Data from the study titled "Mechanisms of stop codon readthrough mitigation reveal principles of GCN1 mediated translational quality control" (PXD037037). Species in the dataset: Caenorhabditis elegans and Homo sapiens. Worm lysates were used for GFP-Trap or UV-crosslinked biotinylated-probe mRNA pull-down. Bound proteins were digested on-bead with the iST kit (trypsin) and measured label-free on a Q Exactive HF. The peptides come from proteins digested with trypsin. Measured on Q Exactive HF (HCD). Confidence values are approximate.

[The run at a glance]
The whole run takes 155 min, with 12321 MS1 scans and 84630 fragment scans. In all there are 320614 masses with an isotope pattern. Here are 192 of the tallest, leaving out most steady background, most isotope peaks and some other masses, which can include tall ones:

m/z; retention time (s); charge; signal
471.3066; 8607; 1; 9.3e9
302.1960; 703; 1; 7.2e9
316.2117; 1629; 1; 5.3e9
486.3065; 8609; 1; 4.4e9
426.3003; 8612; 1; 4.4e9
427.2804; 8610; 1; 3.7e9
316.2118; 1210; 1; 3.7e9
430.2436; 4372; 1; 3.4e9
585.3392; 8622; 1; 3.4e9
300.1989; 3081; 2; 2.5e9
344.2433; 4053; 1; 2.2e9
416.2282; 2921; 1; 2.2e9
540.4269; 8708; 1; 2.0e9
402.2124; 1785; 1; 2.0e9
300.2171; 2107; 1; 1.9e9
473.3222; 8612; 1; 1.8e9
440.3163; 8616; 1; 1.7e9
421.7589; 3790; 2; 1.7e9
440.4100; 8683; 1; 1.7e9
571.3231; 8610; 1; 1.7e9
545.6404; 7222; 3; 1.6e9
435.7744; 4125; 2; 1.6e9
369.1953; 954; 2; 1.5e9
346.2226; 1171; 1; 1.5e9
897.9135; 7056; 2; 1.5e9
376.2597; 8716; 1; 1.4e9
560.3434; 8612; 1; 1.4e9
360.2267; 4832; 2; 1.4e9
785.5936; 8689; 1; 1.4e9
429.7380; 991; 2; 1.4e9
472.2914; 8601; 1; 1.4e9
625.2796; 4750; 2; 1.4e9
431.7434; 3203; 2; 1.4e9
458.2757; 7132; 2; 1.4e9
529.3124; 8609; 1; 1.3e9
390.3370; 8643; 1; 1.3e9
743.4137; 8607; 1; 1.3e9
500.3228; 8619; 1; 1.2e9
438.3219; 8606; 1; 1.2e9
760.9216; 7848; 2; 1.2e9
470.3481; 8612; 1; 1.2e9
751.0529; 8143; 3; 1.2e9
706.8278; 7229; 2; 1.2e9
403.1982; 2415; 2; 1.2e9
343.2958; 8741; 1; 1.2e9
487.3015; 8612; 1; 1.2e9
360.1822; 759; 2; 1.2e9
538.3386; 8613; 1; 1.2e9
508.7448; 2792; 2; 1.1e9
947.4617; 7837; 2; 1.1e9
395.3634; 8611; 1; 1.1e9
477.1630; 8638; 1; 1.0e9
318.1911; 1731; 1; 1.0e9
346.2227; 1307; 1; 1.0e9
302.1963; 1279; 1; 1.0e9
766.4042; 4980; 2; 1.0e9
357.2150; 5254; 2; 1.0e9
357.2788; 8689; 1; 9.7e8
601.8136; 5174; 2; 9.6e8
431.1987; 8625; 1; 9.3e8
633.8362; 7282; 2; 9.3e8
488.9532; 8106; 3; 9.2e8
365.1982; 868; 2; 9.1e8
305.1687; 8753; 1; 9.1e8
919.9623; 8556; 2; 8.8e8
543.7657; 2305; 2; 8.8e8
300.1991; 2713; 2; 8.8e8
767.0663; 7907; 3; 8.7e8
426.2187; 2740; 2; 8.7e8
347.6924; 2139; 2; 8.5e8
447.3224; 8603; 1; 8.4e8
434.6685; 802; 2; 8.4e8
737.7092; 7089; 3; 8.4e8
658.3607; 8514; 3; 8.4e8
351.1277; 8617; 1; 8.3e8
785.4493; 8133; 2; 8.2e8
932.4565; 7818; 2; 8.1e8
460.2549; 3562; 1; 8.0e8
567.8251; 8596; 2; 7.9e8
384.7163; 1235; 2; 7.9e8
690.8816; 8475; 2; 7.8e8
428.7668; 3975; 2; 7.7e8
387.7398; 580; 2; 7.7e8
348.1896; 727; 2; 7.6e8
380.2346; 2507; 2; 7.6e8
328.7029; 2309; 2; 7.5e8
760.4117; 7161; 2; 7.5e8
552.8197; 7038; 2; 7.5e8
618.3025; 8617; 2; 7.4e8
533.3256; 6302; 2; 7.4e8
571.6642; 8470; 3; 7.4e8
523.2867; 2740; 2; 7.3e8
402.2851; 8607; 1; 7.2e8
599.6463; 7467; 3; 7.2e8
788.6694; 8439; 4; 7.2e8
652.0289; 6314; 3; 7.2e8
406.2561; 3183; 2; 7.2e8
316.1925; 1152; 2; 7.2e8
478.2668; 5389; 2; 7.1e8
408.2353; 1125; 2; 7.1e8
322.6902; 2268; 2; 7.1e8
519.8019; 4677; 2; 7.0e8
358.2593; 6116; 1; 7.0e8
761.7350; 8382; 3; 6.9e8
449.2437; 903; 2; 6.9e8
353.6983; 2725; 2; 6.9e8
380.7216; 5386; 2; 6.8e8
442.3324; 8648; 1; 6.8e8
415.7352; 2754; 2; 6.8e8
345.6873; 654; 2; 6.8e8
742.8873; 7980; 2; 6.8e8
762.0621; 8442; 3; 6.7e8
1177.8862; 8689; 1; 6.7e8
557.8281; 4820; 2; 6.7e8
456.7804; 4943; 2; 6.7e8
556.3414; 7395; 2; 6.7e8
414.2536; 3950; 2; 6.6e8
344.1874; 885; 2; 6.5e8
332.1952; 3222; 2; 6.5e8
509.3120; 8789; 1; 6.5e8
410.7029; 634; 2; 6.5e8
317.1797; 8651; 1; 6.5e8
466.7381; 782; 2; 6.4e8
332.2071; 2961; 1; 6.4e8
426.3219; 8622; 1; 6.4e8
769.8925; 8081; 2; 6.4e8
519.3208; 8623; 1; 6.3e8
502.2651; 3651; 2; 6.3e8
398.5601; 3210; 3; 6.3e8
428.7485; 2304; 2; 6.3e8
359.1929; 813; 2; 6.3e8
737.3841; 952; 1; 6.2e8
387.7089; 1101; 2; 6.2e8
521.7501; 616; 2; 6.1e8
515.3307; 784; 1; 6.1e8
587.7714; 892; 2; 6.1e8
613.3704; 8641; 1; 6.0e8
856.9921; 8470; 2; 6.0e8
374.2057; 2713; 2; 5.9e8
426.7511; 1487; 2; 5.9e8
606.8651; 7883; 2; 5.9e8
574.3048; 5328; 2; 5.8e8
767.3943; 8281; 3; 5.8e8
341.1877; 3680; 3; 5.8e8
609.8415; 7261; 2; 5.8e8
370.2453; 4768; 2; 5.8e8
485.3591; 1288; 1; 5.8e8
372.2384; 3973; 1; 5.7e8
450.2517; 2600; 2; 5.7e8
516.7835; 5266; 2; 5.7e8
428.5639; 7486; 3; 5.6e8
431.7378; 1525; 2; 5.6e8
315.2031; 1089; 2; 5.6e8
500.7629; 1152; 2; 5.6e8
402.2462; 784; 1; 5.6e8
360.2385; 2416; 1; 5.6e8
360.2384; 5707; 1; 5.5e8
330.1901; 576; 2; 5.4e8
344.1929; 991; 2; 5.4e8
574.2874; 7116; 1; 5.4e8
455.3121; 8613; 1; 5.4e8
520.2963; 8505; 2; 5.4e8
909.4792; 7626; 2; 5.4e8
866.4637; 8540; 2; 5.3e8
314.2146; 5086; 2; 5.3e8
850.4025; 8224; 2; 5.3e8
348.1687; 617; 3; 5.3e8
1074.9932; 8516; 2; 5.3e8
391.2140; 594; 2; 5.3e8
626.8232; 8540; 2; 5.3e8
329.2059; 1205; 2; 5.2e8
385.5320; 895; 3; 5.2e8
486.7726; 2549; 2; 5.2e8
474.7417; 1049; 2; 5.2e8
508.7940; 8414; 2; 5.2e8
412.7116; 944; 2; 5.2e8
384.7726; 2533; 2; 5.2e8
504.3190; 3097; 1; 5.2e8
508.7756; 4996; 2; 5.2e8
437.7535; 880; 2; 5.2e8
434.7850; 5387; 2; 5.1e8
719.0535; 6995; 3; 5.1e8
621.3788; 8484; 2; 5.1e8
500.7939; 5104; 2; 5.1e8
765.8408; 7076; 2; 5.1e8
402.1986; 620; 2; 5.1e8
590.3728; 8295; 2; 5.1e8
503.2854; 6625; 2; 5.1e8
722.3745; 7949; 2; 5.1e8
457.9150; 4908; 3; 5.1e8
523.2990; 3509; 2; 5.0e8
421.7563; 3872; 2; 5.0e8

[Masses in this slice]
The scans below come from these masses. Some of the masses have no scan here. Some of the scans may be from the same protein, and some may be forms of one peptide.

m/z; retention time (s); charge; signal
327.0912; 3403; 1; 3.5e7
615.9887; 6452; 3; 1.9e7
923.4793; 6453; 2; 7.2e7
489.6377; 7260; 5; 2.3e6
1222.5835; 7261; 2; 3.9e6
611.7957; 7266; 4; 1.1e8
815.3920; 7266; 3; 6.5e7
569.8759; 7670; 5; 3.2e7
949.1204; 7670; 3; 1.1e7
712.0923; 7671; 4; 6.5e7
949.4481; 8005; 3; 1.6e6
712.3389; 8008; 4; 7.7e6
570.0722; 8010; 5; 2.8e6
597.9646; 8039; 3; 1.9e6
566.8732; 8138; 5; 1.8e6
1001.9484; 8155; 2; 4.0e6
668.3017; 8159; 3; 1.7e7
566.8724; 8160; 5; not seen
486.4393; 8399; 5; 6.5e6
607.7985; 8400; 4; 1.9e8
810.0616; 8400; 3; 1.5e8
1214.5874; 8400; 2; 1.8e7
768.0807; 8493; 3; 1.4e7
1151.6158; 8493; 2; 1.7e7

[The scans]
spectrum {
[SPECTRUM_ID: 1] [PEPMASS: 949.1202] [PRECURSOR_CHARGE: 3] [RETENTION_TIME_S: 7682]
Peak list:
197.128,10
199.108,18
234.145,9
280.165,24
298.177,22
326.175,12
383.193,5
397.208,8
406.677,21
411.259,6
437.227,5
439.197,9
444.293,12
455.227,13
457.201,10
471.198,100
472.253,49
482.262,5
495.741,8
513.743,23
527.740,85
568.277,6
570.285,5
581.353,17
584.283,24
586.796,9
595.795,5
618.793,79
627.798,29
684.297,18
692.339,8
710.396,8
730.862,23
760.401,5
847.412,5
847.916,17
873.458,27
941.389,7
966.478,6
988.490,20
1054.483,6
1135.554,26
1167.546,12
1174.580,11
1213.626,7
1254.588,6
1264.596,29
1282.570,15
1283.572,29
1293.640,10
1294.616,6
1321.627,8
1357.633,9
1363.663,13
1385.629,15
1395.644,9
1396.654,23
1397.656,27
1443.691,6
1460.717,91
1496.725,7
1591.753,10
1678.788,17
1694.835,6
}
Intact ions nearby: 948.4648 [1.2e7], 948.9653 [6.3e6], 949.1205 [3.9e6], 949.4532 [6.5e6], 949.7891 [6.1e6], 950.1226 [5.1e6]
Peptide: M[+15.9949]NREHQELLSMPVEFDYEHGLVR
Reliability: 0.99
Other candidates: n/a
From: Vitellogenin-6 (vit-6, P18948)
What each peak is:
444.293  y4
581.353  y5
710.396  y6
873.458  y7
988.490  y8
1135.554  y9
568.277  y9++
1264.596  y10
1363.663  y11
1460.717  y12
730.862  y12++
1591.753  y13
1678.788  y14
406.677  b6++
941.389  b7
471.198  b7++
1054.483  b8
527.740  b8++
584.283  b9++
1254.588  b10
627.798  b10++
1385.629  b11
1443.691  y12-NH3
618.793  b10-H2O++
1321.627  b11-CH4SO
1357.633  a11
197.128  int PV

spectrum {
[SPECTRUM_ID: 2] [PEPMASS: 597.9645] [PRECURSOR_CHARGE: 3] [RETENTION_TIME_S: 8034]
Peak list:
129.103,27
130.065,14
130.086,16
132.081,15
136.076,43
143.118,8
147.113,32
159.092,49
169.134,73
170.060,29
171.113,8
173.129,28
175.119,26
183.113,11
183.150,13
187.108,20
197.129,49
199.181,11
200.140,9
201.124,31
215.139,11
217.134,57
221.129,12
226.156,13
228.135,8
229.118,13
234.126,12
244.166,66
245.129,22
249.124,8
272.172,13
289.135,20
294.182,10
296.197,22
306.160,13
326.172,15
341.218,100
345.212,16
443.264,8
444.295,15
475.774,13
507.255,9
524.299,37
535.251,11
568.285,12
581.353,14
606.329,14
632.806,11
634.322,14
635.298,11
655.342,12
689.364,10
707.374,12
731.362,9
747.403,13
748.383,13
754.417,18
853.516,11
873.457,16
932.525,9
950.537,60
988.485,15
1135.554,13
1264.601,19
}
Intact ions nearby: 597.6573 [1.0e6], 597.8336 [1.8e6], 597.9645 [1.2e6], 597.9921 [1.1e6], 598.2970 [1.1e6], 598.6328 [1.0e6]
Compared with scan 1, the neutral mass is about 1053.47 Da lighter. Recurring here: scan 1's y4, y5, y7, y8, y9, y9++ and y10. Shifted by that mass: scan 1's b10 to 201.124 (b2 here).
Peptide: LSMPVEFDYEHGLVR
Reliability: 0.99
Other candidates: n/a
From: Vitellogenin-6 (vit-6, P18948)
What each peak is:
175.119  y1
444.295  y4
581.353  y5
873.457  y7
988.485  y8
1135.554  y9
568.285  y9++
1264.601  y10
632.806  y10++
201.124  b2
183.113  b2-H2O
173.129  a2
136.076  imm Y

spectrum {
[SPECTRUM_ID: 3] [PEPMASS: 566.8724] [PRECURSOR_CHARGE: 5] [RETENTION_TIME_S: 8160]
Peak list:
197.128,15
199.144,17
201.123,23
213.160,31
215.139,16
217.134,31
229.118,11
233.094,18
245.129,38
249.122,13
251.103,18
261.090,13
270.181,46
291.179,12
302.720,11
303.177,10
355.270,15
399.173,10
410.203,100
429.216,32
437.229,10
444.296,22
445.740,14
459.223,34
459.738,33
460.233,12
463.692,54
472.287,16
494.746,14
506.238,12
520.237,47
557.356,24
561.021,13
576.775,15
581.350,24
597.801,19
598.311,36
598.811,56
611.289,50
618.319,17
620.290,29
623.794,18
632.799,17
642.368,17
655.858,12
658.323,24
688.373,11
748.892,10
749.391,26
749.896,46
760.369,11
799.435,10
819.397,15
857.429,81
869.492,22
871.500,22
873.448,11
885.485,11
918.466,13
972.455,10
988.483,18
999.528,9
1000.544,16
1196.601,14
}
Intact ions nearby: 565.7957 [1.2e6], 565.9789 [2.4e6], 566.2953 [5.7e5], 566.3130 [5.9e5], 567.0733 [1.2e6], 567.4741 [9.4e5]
Relative to scan 1, this peptide measures about 15.01 Da lighter. Recurring here: that scan's y4, y5, y7 and y8. Shifted by that mass, divided by the ion's charge: scan 1's b6++ to 399.173, b7++ to 463.692, b8++ to 520.237, b9++ to 576.775, b10++ to 620.290.
Peptide: MN[+0.9840]REHQELLSMPVEFDYEHGLVR
Reliability: 0.70
Other candidates: MNREHQ[+0.9840]ELLSMPVEFDYEHGLVR (prob. 0.10)
The peaks do not settle the modification site.
From: Vitellogenin-6 (vit-6, P18948)
What each peak is for the first candidate:
444.296  y4
581.350  y5
291.179  y5++
873.448  y7
437.229  y7++
988.483  y8
494.746  y8++
632.799  y10++
399.173  b6++
463.692  b7++
520.237  b8++
576.775  b9++
620.290  b10++
623.794  y10-H2O++
611.289  b10-H2O++
270.181  int GLV
429.216  int LSMP

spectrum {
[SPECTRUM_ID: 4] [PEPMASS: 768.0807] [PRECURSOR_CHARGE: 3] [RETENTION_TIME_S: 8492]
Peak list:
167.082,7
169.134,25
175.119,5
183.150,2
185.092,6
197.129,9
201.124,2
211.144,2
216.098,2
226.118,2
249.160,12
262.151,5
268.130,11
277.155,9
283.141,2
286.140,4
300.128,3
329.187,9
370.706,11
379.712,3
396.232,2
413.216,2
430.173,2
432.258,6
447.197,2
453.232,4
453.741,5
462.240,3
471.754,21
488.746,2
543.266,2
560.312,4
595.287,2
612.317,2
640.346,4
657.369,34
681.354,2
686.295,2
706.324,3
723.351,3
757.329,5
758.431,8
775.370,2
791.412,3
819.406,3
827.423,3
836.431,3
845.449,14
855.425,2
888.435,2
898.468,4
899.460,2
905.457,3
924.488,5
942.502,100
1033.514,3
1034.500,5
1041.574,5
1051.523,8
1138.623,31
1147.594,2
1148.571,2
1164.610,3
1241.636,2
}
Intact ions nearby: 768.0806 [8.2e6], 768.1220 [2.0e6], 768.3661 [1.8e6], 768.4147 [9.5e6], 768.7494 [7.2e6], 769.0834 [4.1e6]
Peptide: YLFNGQLSAGLPVPSTPQGISR
Reliability: 0.99
Other candidates: n/a
From: Vitellogenin-6 (vit-6, P18948)
What each peak is:
175.119  y1
262.151  y2
432.258  y4
560.312  y5
657.369  y6
329.187  y6++
379.712  y7++
845.449  y8
942.502  y9
471.754  y9++
1041.574  y10
1138.623  y11
277.155  b2
595.287  b5
723.351  b6
836.431  b7
1051.523  b10
1164.610  b11
640.346  y6-NH3
370.706  y7-H2O++
924.488  y9-H2O
706.324  b6-NH3
819.406  b7-NH3
905.457  b8-H2O
1033.514  b10-H2O
1034.500  b10-NH3
249.160  a2
396.232  a3
167.082  int PS-H2O
169.134  int PV-CO
183.150  int LP-CO
185.092  int PS
197.129  int PV
201.124  int LS
211.144  int LP
216.098  int SAG
226.118  int PQ
268.130  int PST-H2O
283.141  int PQG
286.140  int PST
300.128  int NGQ
413.216  int NGQL
447.197  int FNGQ

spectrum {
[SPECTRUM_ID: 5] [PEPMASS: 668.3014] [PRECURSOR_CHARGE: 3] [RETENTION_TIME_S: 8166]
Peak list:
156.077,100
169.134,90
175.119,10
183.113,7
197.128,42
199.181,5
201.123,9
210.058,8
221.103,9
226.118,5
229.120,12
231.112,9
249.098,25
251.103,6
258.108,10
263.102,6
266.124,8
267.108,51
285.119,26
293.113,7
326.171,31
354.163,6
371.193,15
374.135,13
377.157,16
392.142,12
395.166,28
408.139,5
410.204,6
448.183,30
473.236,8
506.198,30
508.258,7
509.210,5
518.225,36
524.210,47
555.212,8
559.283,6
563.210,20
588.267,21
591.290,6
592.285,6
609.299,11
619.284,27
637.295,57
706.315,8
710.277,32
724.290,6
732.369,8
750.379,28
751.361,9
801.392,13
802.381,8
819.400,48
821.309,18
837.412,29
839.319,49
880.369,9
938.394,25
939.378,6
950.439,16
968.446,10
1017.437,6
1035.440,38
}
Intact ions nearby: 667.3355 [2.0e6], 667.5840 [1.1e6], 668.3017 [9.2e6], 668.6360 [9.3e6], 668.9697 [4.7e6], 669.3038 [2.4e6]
Peptide: EHQELLSMPVEFDYEH
Reliability: 0.99
Other candidates: n/a
From: Vitellogenin-6 (vit-6, P18948)
What each peak is:
156.077  y1
285.119  y2
448.183  y3
563.210  y4
710.277  y5
839.319  y6
938.394  y7
1035.440  y8
518.225  y8++
267.108  b2
395.166  b3
524.210  b4
637.295  b5
750.379  b6
837.412  b7
968.446  b8
821.309  y6-H2O
1017.437  y8-H2O
249.098  b2-H2O
377.157  b3-H2O
506.198  b4-H2O
619.284  b5-H2O
732.369  b6-H2O
819.400  b7-H2O
410.204  b7-H2O++
950.439  b8-H2O
609.299  a5
169.134  int PV-CO
183.113  int LS-H2O
197.128  int PV
201.123  int LS
229.120  int VE
258.108  int QE
263.102  int FD
266.124  int HQ
293.113  int YE
326.171  int PVE
371.193  int QEL
374.135  int EFD-H2O
392.142  int EFD
408.139  int DYE
473.236  int PVEF
555.212  int EFDY
588.267  int PVEFD

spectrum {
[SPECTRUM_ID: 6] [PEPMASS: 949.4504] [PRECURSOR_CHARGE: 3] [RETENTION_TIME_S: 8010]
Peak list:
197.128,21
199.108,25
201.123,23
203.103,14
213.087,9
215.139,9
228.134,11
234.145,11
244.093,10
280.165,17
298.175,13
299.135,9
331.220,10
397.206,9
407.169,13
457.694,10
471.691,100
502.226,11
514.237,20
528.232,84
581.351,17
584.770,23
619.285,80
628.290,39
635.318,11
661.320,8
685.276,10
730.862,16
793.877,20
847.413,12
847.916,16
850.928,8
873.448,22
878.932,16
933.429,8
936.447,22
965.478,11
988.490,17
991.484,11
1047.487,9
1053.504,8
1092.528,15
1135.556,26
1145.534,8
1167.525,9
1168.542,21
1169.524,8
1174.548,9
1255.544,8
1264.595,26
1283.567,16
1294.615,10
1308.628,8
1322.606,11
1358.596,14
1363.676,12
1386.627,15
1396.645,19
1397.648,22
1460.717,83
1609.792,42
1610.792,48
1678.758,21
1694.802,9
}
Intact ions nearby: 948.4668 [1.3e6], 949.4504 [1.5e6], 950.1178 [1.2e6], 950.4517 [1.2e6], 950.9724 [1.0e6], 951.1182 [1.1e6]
Relative to scan 1, this peptide measures about 0.99 Da heavier. Shared peaks include scan 1's y5, y8, y9, y10, y12 and y12++. Moved by the same mass, divided by the ion's charge: scan 1's b6++ to 407.169, b7++ to 471.691, b8++ to 528.232, b9++ to 584.770, b10++ to 628.290.
Peptide: M[+15.9949]N[+0.9840]REHQELLSMPVEFDYEHGLVR
Reliability: 0.85
Other candidates: MN[+0.9840]REH[+15.9949]QELLSMPVEFDYEHGLVR (prob. 0.10)
The peaks do not settle the modification site.
From: Vitellogenin-6 (vit-6, P18948)
What each peak is for the first candidate:
581.351  y5
988.490  y8
1135.556  y9
1264.595  y10
1460.717  y12
730.862  y12++
685.276  b5
407.169  b6++
471.691  b7++
528.232  b8++
1168.542  b9
584.770  b9++
628.290  b10++
619.285  b10-H2O++
197.128  int PV
201.123  int LS

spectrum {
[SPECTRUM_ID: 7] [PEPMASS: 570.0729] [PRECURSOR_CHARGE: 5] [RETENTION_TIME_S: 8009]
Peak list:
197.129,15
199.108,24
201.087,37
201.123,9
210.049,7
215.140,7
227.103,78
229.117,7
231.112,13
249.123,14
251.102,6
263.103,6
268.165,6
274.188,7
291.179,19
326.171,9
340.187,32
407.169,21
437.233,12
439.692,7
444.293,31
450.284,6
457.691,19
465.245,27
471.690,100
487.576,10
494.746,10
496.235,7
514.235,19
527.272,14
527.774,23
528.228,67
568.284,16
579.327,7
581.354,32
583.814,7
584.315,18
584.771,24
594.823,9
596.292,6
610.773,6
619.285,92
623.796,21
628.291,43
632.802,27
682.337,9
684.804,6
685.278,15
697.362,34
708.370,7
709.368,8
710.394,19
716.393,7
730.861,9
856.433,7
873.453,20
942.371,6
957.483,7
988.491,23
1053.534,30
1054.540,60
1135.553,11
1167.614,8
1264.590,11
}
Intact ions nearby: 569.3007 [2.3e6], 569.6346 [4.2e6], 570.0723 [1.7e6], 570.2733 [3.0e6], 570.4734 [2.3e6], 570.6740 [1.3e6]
Same neutral mass as scan 6, in a different charge state and at about the same time. The peaks in common include that scan's b8++, b9++, b10++, y5, y8, y9, y10 and y12++.
Peptide: M[+15.9949]N[+0.9840]REHQELLSMPVEFDYEHGLVR
Reliability: 0.85
Other candidates: MN[+0.9840]REH[+15.9949]QELLSMPVEFDYEHGLVR (prob. 0.05)
The peaks do not settle the modification site.
From: Vitellogenin-6 (vit-6, P18948)
What each peak is for the first candidate:
274.188  y2
444.293  y4
581.354  y5
291.179  y5++
710.394  y6
873.453  y7
437.233  y7++
988.491  y8
494.746  y8++
1135.553  y9
568.284  y9++
1264.590  y10
632.802  y10++
682.337  y11++
730.861  y12++
487.576  y12+++
685.278  b5
407.169  b6++
942.371  b7
471.690  b7++
528.228  b8++
584.771  b9++
628.291  b10++
856.433  y7-NH3
623.796  y10-H2O++
619.285  b10-H2O++
684.804  b11-H2O++
197.129  int PV
201.123  int LS
229.117  int VE
263.103  int FD
326.171  int PVE

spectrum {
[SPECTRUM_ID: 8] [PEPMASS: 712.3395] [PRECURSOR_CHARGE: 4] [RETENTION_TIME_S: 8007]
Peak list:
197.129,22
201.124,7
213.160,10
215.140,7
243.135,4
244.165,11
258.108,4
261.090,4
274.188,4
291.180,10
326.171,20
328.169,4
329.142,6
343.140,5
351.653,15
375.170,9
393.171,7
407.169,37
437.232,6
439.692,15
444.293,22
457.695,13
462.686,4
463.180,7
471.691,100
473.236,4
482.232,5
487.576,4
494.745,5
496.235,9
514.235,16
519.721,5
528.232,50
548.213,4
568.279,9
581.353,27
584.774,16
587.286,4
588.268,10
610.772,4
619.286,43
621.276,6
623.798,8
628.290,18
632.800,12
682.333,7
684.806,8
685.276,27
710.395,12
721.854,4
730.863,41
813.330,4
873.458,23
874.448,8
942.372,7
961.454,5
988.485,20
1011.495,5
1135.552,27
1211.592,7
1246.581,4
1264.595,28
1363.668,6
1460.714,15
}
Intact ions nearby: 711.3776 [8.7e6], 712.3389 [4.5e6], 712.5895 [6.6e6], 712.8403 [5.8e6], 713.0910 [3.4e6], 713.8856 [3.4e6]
The same neutral mass as scan 6, in a different charge state and at about the same time. Shared peaks include that scan's b9++, b10++, y5, y8, y9, y10, y12 and y12++.
Peptide: M[+15.9949]N[+0.9840]REHQELLSMPVEFDYEHGLVR
Reliability: 0.95
Other candidates: n/a
From: Vitellogenin-6 (vit-6, P18948)
What each peak is:
274.188  y2
444.293  y4
581.353  y5
291.180  y5++
710.395  y6
873.458  y7
437.232  y7++
988.485  y8
494.745  y8++
1135.552  y9
568.279  y9++
1264.595  y10
632.800  y10++
1363.668  y11
682.333  y11++
1460.714  y12
730.863  y12++
487.576  y12+++
548.213  b4
685.276  b5
343.140  b5++
813.330  b6
407.169  b6++
942.372  b7
471.691  b7++
528.232  b8++
584.774  b9++
628.290  b10++
1246.581  y10-H2O
623.798  y10-H2O++
721.854  y12-H2O++
621.276  b5-CH4SO
462.686  b7-H2O++
463.180  b7-NH3++
519.721  b8-NH3++
619.286  b10-H2O++
684.806  b11-H2O++
197.129  int PV
201.124  int LS
213.160  int LV
215.140  int EL-CO
243.135  int EL
258.108  int QE
326.171  int PVE
328.169  int MPV
473.236  int PVEF
588.268  int PVEFD

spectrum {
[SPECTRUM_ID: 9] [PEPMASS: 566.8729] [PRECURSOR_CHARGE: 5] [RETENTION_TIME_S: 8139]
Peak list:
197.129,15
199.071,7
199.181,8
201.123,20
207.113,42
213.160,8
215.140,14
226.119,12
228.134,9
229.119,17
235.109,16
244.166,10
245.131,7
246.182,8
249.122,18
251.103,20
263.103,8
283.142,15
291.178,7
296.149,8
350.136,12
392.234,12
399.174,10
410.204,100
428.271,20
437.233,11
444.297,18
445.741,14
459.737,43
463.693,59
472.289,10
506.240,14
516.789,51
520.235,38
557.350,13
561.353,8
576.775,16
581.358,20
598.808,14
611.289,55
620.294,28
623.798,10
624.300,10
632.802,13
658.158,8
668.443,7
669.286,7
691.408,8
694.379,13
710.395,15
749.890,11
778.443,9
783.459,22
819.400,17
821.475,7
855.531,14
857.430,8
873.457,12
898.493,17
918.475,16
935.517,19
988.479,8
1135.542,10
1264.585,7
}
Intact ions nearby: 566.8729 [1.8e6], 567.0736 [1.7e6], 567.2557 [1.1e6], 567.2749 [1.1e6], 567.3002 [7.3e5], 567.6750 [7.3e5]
Relative to scan 7, this peptide measures about 16.00 Da lighter. Shared peaks include that scan's y5++, y6, y7, y7++, y8, y9, y10 and y10++. Moved by the same mass, divided by the ion's charge: that scan's b5 to 669.286, b6++ to 399.174, b7++ to 463.693, b8++ to 520.235, b9++ to 576.775.
Peptide: MN[+0.9840]REHQELLSMPVEFDYEHGLVR
Reliability: 0.90
Other candidates: n/a
From: Vitellogenin-6 (vit-6, P18948)
What each peak is:
444.297  y4
581.358  y5
291.178  y5++
710.395  y6
873.457  y7
437.233  y7++
988.479  y8
1135.542  y9
1264.585  y10
632.802  y10++
669.286  b5
399.174  b6++
463.693  b7++
520.235  b8++
576.775  b9++
620.294  b10++
623.798  y10-H2O++
624.300  y10-NH3++
611.289  b10-H2O++

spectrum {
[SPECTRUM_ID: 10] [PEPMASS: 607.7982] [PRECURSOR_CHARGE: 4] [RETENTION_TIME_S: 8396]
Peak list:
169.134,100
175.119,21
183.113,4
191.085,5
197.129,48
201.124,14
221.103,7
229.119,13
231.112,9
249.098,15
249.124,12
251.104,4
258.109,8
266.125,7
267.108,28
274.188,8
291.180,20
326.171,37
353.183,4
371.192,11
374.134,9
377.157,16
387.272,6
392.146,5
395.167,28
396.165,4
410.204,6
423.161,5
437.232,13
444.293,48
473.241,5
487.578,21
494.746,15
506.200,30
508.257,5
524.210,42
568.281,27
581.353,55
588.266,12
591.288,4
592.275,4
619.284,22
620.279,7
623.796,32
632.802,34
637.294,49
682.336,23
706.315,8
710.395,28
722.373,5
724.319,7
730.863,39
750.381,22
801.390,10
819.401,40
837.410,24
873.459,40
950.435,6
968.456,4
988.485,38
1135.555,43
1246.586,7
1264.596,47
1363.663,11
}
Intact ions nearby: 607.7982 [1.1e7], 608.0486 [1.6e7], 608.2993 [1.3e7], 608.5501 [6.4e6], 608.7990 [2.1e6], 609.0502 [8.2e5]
Against scan 5, this peptide measures about 425.28 Da heavier. Shared peaks include that scan's b2, b3, b4, b5, b6, b7 and b8. Moved by the same mass: that scan's y1 to 581.353 (y5 here), y2 to 710.395 (y6 here), y3 to 873.459 (y7 here), y4 to 988.485 (y8 here), y5 to 1135.555 (y9 here).
Peptide: EHQELLSMPVEFDYEHGLVR
Reliability: 0.99
Other candidates: n/a
From: Vitellogenin-6 (vit-6, P18948)
What each peak is:
175.119  y1
274.188  y2
387.272  y3
444.293  y4
581.353  y5
291.180  y5++
710.395  y6
873.459  y7
437.232  y7++
988.485  y8
494.746  y8++
1135.555  y9
568.281  y9++
1264.596  y10
632.802  y10++
1363.663  y11
682.336  y11++
730.863  y12++
487.578  y12+++
267.108  b2
395.167  b3
524.210  b4
637.294  b5
750.381  b6
837.410  b7
968.456  b8
1246.586  y10-H2O
623.796  y10-H2O++
249.098  b2-H2O
377.157  b3-H2O
506.200  b4-H2O
619.284  b5-H2O
819.401  b7-H2O
410.204  b7-H2O++
950.435  b8-H2O
169.134  int PV-CO
183.113  int LS-H2O
197.129  int PV
201.124  int LS
229.119  int VE
258.109  int QE
266.125  int HQ
326.171  int PVE
353.183  int QEL-H2O
371.192  int QEL
374.134  int EFD-H2O
392.146  int EFD
473.241  int PVEF
588.266  int PVEFD

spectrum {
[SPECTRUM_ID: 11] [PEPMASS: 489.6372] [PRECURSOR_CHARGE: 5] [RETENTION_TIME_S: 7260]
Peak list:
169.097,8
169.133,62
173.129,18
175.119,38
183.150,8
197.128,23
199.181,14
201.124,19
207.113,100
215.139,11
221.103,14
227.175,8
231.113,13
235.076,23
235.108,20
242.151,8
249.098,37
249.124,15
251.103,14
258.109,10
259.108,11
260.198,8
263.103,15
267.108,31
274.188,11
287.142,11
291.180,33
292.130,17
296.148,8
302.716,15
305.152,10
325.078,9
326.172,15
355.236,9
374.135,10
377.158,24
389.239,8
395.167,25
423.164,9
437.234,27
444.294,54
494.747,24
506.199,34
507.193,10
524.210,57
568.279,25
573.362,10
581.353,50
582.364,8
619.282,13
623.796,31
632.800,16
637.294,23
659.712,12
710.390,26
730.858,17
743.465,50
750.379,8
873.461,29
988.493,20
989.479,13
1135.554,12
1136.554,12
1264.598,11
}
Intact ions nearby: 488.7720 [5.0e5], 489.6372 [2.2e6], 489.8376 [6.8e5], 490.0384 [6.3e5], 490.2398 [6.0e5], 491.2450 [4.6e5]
Compared with scan 10, the neutral mass is about 15.99 Da heavier. Shared peaks include that scan's y7++, y8, y8++, y9, y9++, y10, y10++ and y12++.
Peptide: EHQELLSM[+15.9949]PVEFDYEHGLVR
Reliability: 0.99
Other candidates: n/a
From: Vitellogenin-6 (vit-6, P18948)
What each peak is:
175.119  y1
274.188  y2
444.294  y4
581.353  y5
291.180  y5++
710.390  y6
873.461  y7
437.234  y7++
988.493  y8
494.747  y8++
1135.554  y9
568.279  y9++
1264.598  y10
632.800  y10++
730.858  y12++
267.108  b2
395.167  b3
524.210  b4
637.294  b5
750.379  b6
623.796  y10-H2O++
249.098  b2-H2O
377.158  b3-H2O
506.199  b4-H2O
619.282  b5-H2O
169.133  int PV-CO
173.129  int LS-CO
197.128  int PV
199.181  int LL-CO
201.124  int LS
227.175  int LL
235.076  int SM[+15.9949]
235.108  int FD-CO
258.109  int QE
263.103  int FD
326.172  int PVE
1136.554  y9 isotope

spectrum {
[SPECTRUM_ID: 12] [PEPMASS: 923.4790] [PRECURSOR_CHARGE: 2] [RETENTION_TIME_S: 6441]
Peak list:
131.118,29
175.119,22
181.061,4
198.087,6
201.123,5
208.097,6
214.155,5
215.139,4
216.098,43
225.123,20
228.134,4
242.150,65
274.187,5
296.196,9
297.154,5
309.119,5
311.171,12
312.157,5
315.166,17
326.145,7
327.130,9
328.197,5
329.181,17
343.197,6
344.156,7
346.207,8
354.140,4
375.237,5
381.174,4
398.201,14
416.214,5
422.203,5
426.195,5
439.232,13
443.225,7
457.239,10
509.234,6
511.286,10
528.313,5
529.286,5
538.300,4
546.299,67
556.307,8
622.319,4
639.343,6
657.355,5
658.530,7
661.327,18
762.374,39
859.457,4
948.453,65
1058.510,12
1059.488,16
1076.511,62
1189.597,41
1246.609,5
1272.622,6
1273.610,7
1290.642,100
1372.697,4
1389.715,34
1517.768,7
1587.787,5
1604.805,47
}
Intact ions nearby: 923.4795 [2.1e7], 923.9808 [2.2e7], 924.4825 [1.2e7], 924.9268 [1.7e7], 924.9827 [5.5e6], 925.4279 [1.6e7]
Peptide: LQSQVTLQWTDGNTVR
Reliability: 0.99
Other candidates: n/a
From: Vitellogenin-6 (vit-6, P18948)
What each peak is:
175.119  y1
274.187  y2
375.237  y3
546.299  y5
661.327  y6
762.374  y7
948.453  y8
1076.511  y9
1189.597  y10
1290.642  y11
1389.715  y12
1517.768  y13
1604.805  y14
242.150  b2
329.181  b3
457.239  b4
556.307  b5
657.355  b6
1058.510  y9-H2O
1059.488  y9-NH3
1272.622  y11-H2O
1273.610  y11-NH3
1372.697  y12-NH3
1587.787  y14-NH3
225.123  b2-NH3
311.171  b3-H2O
312.157  b3-NH3
439.232  b4-H2O
538.300  b5-H2O
639.343  b6-H2O
214.155  a2
528.313  a5
198.087  int QS-H2O
201.123  int VT
215.139  int TL
216.098  int QS
228.134  int QV
297.154  int SQV-H2O
315.166  int SQV
326.145  int QSQ-H2O
343.197  int TLQ
344.156  int QSQ
416.214  int SQVT
443.225  int QSQV

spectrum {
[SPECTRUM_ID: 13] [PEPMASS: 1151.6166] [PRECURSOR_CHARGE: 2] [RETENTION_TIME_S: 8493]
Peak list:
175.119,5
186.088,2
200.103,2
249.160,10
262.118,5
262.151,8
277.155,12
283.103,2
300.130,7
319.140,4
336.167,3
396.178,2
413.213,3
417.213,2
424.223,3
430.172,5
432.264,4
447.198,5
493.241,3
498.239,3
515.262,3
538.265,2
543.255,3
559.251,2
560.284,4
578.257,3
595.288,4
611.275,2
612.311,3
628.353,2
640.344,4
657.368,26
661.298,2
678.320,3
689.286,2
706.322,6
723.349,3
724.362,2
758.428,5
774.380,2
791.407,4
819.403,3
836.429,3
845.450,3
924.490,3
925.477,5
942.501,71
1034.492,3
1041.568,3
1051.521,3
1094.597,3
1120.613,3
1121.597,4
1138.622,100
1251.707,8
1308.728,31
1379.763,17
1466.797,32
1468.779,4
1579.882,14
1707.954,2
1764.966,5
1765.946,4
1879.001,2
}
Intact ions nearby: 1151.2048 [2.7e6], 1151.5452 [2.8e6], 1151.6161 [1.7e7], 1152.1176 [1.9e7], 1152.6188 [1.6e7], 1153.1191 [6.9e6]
The same neutral mass as scan 4, at another charge and at about the same time. Shared peaks include scan 4's b10, y1, y2, y6, y8, y9, y10 and y11.
Peptide: YLFNGQLSAGLPVPSTPQGISR
Reliability: 0.99
Other candidates: n/a
From: Vitellogenin-6 (vit-6, P18948)
What each peak is:
175.119  y1
262.151  y2
657.368  y6
845.450  y8
942.501  y9
1041.568  y10
1138.622  y11
1251.707  y12
1308.728  y13
1379.763  y14
1466.797  y15
1579.882  y16
1707.954  y17
1764.966  y18
1879.001  y19
277.155  b2
424.223  b3
538.265  b4
595.288  b5
723.349  b6
836.429  b7
1051.521  b10
640.344  y6-NH3
924.490  y9-H2O
925.477  y9-NH3
1120.613  y11-H2O
1121.597  y11-NH3
578.257  b5-NH3
706.322  b6-NH3
819.403  b7-NH3
1034.492  b10-NH3
249.160  a2
186.088  int GQ
262.118  int FN
300.130  int NGQ
319.140  int FNG
413.213  int NGQL
447.198  int FNGQ

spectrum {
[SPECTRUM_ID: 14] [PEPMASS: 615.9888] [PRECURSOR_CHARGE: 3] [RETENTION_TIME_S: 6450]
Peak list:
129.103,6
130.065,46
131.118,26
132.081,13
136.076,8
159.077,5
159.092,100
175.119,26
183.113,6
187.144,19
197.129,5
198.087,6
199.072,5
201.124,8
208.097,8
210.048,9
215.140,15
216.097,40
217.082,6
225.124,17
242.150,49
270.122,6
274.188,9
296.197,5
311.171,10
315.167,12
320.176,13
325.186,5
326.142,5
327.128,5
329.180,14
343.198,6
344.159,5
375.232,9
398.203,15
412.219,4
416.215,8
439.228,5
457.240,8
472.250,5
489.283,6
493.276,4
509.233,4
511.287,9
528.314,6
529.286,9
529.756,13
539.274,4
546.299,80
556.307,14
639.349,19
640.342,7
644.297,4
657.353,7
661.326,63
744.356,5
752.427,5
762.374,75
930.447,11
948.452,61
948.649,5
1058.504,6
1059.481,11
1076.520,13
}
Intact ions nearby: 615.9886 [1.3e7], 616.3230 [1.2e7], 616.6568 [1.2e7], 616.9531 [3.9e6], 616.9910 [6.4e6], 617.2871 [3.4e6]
Same neutral mass as scan 12, at another charge and at about the same time. Recurring here: scan 12's y1, y2, y3, y5, y6, y7, y8 and y9.
Peptide: LQSQVTLQWTDGNTVR
Reliability: 0.99
Other candidates: n/a
From: Vitellogenin-6 (vit-6, P18948)
What each peak is:
175.119  y1
274.188  y2
375.232  y3
489.283  y4
546.299  y5
661.326  y6
762.374  y7
948.452  y8
1076.520  y9
242.150  b2
329.180  b3
457.240  b4
556.307  b5
657.353  b6
472.250  y4-NH3
644.297  y6-NH3
744.356  y7-H2O
930.447  y8-H2O
1058.504  y9-H2O
1059.481  y9-NH3
529.756  y9-H2O++
225.124  b2-NH3
311.171  b3-H2O
439.228  b4-H2O
539.274  b5-NH3
639.349  b6-H2O
752.427  b7-H2O
528.314  a5
183.113  int VT-H2O
187.144  int TL-CO
197.129  int TL-H2O
198.087  int QS-H2O
199.072  int TD-H2O
201.124  int VT
215.140  int TL
216.097  int QS
217.082  int TD
315.167  int SQV
325.186  int TLQ-H2O
343.198  int TLQ
344.159  int QSQ
416.215  int SQVT
159.092  imm W

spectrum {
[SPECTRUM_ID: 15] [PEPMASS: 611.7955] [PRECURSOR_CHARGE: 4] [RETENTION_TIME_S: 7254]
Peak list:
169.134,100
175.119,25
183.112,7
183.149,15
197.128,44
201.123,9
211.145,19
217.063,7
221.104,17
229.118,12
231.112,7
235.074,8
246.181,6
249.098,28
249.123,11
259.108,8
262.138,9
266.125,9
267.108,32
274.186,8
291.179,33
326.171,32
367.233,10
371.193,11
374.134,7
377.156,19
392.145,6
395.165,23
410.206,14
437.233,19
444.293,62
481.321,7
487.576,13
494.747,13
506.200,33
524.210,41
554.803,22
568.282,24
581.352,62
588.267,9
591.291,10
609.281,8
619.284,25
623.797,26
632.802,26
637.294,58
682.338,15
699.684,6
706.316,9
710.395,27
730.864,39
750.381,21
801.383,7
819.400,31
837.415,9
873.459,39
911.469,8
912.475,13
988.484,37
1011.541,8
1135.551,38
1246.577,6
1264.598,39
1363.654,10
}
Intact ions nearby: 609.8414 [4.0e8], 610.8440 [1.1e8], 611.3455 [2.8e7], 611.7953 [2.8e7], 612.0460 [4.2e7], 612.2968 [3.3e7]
The same neutral mass as scan 11, at another charge and at about the same time. Recurring here: that scan's y7++, y8, y8++, y9, y9++, y10, y10++ and y12++.
Peptide: EHQELLSM[+15.9949]PVEFDYEHGLVR
Reliability: 0.99
Other candidates: n/a
From: Vitellogenin-6 (vit-6, P18948)
What each peak is:
175.119  y1
274.186  y2
444.293  y4
581.352  y5
291.179  y5++
710.395  y6
873.459  y7
437.233  y7++
988.484  y8
494.747  y8++
1135.551  y9
568.282  y9++
1264.598  y10
632.802  y10++
1363.654  y11
682.338  y11++
730.864  y12++
487.576  y12+++
267.108  b2
395.165  b3
524.210  b4
637.294  b5
750.381  b6
837.415  b7
1246.577  y10-H2O
623.797  y10-H2O++
249.098  b2-H2O
377.156  b3-H2O
506.200  b4-H2O
619.284  b5-H2O
819.400  b7-H2O
410.206  b7-H2O++
169.134  int PV-CO
183.112  int LS-H2O
197.128  int PV
201.123  int LS
217.063  int SM[+15.9949]-H2O
229.118  int VE
235.074  int SM[+15.9949]
266.125  int HQ
326.171  int PVE
371.193  int QEL
374.134  int EFD-H2O
392.145  int EFD
588.267  int PVEFD

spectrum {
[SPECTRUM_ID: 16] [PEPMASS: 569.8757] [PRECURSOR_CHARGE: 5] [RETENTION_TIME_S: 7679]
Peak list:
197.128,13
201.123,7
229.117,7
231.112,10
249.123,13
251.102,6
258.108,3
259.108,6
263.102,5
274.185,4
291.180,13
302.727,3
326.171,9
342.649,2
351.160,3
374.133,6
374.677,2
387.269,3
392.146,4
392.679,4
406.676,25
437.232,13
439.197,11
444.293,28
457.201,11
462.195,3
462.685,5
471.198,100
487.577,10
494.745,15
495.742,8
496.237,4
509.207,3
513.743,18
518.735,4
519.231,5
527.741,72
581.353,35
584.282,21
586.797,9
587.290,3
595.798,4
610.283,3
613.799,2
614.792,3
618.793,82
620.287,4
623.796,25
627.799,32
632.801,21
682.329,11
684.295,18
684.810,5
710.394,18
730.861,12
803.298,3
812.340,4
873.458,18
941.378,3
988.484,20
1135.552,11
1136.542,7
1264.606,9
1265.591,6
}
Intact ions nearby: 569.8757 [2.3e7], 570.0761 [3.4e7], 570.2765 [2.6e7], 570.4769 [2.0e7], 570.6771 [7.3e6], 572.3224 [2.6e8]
The same neutral mass as scan 1, at another charge and at about the same time. The peaks in common include that scan's y4, y5, y6, y7, y8, y9, y10 and y12++.
Peptide: M[+15.9949]NREHQELLSMPVEFDYEHGLVR
Reliability: 0.99
Other candidates: n/a
From: Vitellogenin-6 (vit-6, P18948)
What each peak is:
274.185  y2
387.269  y3
444.293  y4
581.353  y5
291.180  y5++
710.394  y6
873.458  y7
437.232  y7++
988.484  y8
494.745  y8++
1135.552  y9
1264.606  y10
632.801  y10++
682.329  y11++
730.861  y12++
487.577  y12+++
342.649  b5++
812.340  b6
406.676  b6++
471.198  b7++
527.741  b8++
584.282  b9++
627.799  b10++
623.796  y10-H2O++
620.287  b5-CH4SO
462.195  b7-H2O++
462.685  b7-NH3++
518.735  b8-H2O++
519.231  b8-NH3++
618.793  b10-H2O++
684.810  b11-NH3++
197.128  int PV
201.123  int LS
229.117  int VE
258.108  int QE
263.102  int FD
326.171  int PVE
374.133  int EFD-H2O
392.146  int EFD

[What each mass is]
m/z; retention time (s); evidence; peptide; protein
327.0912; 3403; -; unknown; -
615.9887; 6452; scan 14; LQSQVTLQWTDGNTVR; vit-6
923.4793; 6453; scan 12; LQSQVTLQWTDGNTVR; vit-6
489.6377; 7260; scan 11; EHQELLSM[+15.9949]PVEFDYEHGLVR; vit-6
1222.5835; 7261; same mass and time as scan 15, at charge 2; EHQELLSM[+15.9949]PVEFDYEHGLVR; vit-6
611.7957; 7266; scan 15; EHQELLSM[+15.9949]PVEFDYEHGLVR; vit-6
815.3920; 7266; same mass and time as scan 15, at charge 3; EHQELLSM[+15.9949]PVEFDYEHGLVR; vit-6
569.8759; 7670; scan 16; M[+15.9949]NREHQELLSMPVEFDYEHGLVR; vit-6
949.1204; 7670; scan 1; M[+15.9949]NREHQELLSMPVEFDYEHGLVR; vit-6
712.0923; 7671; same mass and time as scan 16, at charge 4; M[+15.9949]NREHQELLSMPVEFDYEHGLVR; vit-6
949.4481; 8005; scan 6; M[+15.9949]N[+0.9840]REHQELLSMPVEFDYEHGLVR (site uncertain); vit-6
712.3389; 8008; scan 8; M[+15.9949]N[+0.9840]REHQELLSMPVEFDYEHGLVR; vit-6
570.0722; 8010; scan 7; M[+15.9949]N[+0.9840]REHQELLSMPVEFDYEHGLVR (site uncertain); vit-6
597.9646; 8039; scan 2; LSMPVEFDYEHGLVR; vit-6
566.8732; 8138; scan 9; MN[+0.9840]REHQELLSMPVEFDYEHGLVR; vit-6
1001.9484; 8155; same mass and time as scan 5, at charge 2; EHQELLSMPVEFDYEH; vit-6
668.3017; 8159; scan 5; EHQELLSMPVEFDYEH; vit-6
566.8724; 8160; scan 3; MN[+0.9840]REHQELLSMPVEFDYEHGLVR (site uncertain); vit-6
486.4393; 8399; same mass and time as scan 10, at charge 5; EHQELLSMPVEFDYEHGLVR; vit-6
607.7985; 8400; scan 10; EHQELLSMPVEFDYEHGLVR; vit-6
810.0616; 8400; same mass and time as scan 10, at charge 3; EHQELLSMPVEFDYEHGLVR; vit-6
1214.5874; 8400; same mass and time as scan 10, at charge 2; EHQELLSMPVEFDYEHGLVR; vit-6
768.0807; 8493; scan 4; YLFNGQLSAGLPVPSTPQGISR; vit-6
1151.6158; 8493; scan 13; YLFNGQLSAGLPVPSTPQGISR; vit-6

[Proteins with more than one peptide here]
- Scans 1, 2, 3, 4, 5, 6, 7, 8, 9, 10, 11, 12, 13, 14, 15 and 16: 6 peptides of Vitellogenin-6 (vit-6, P18948). These scans cover residues 42-79 and 111-133 of its 1651 residues.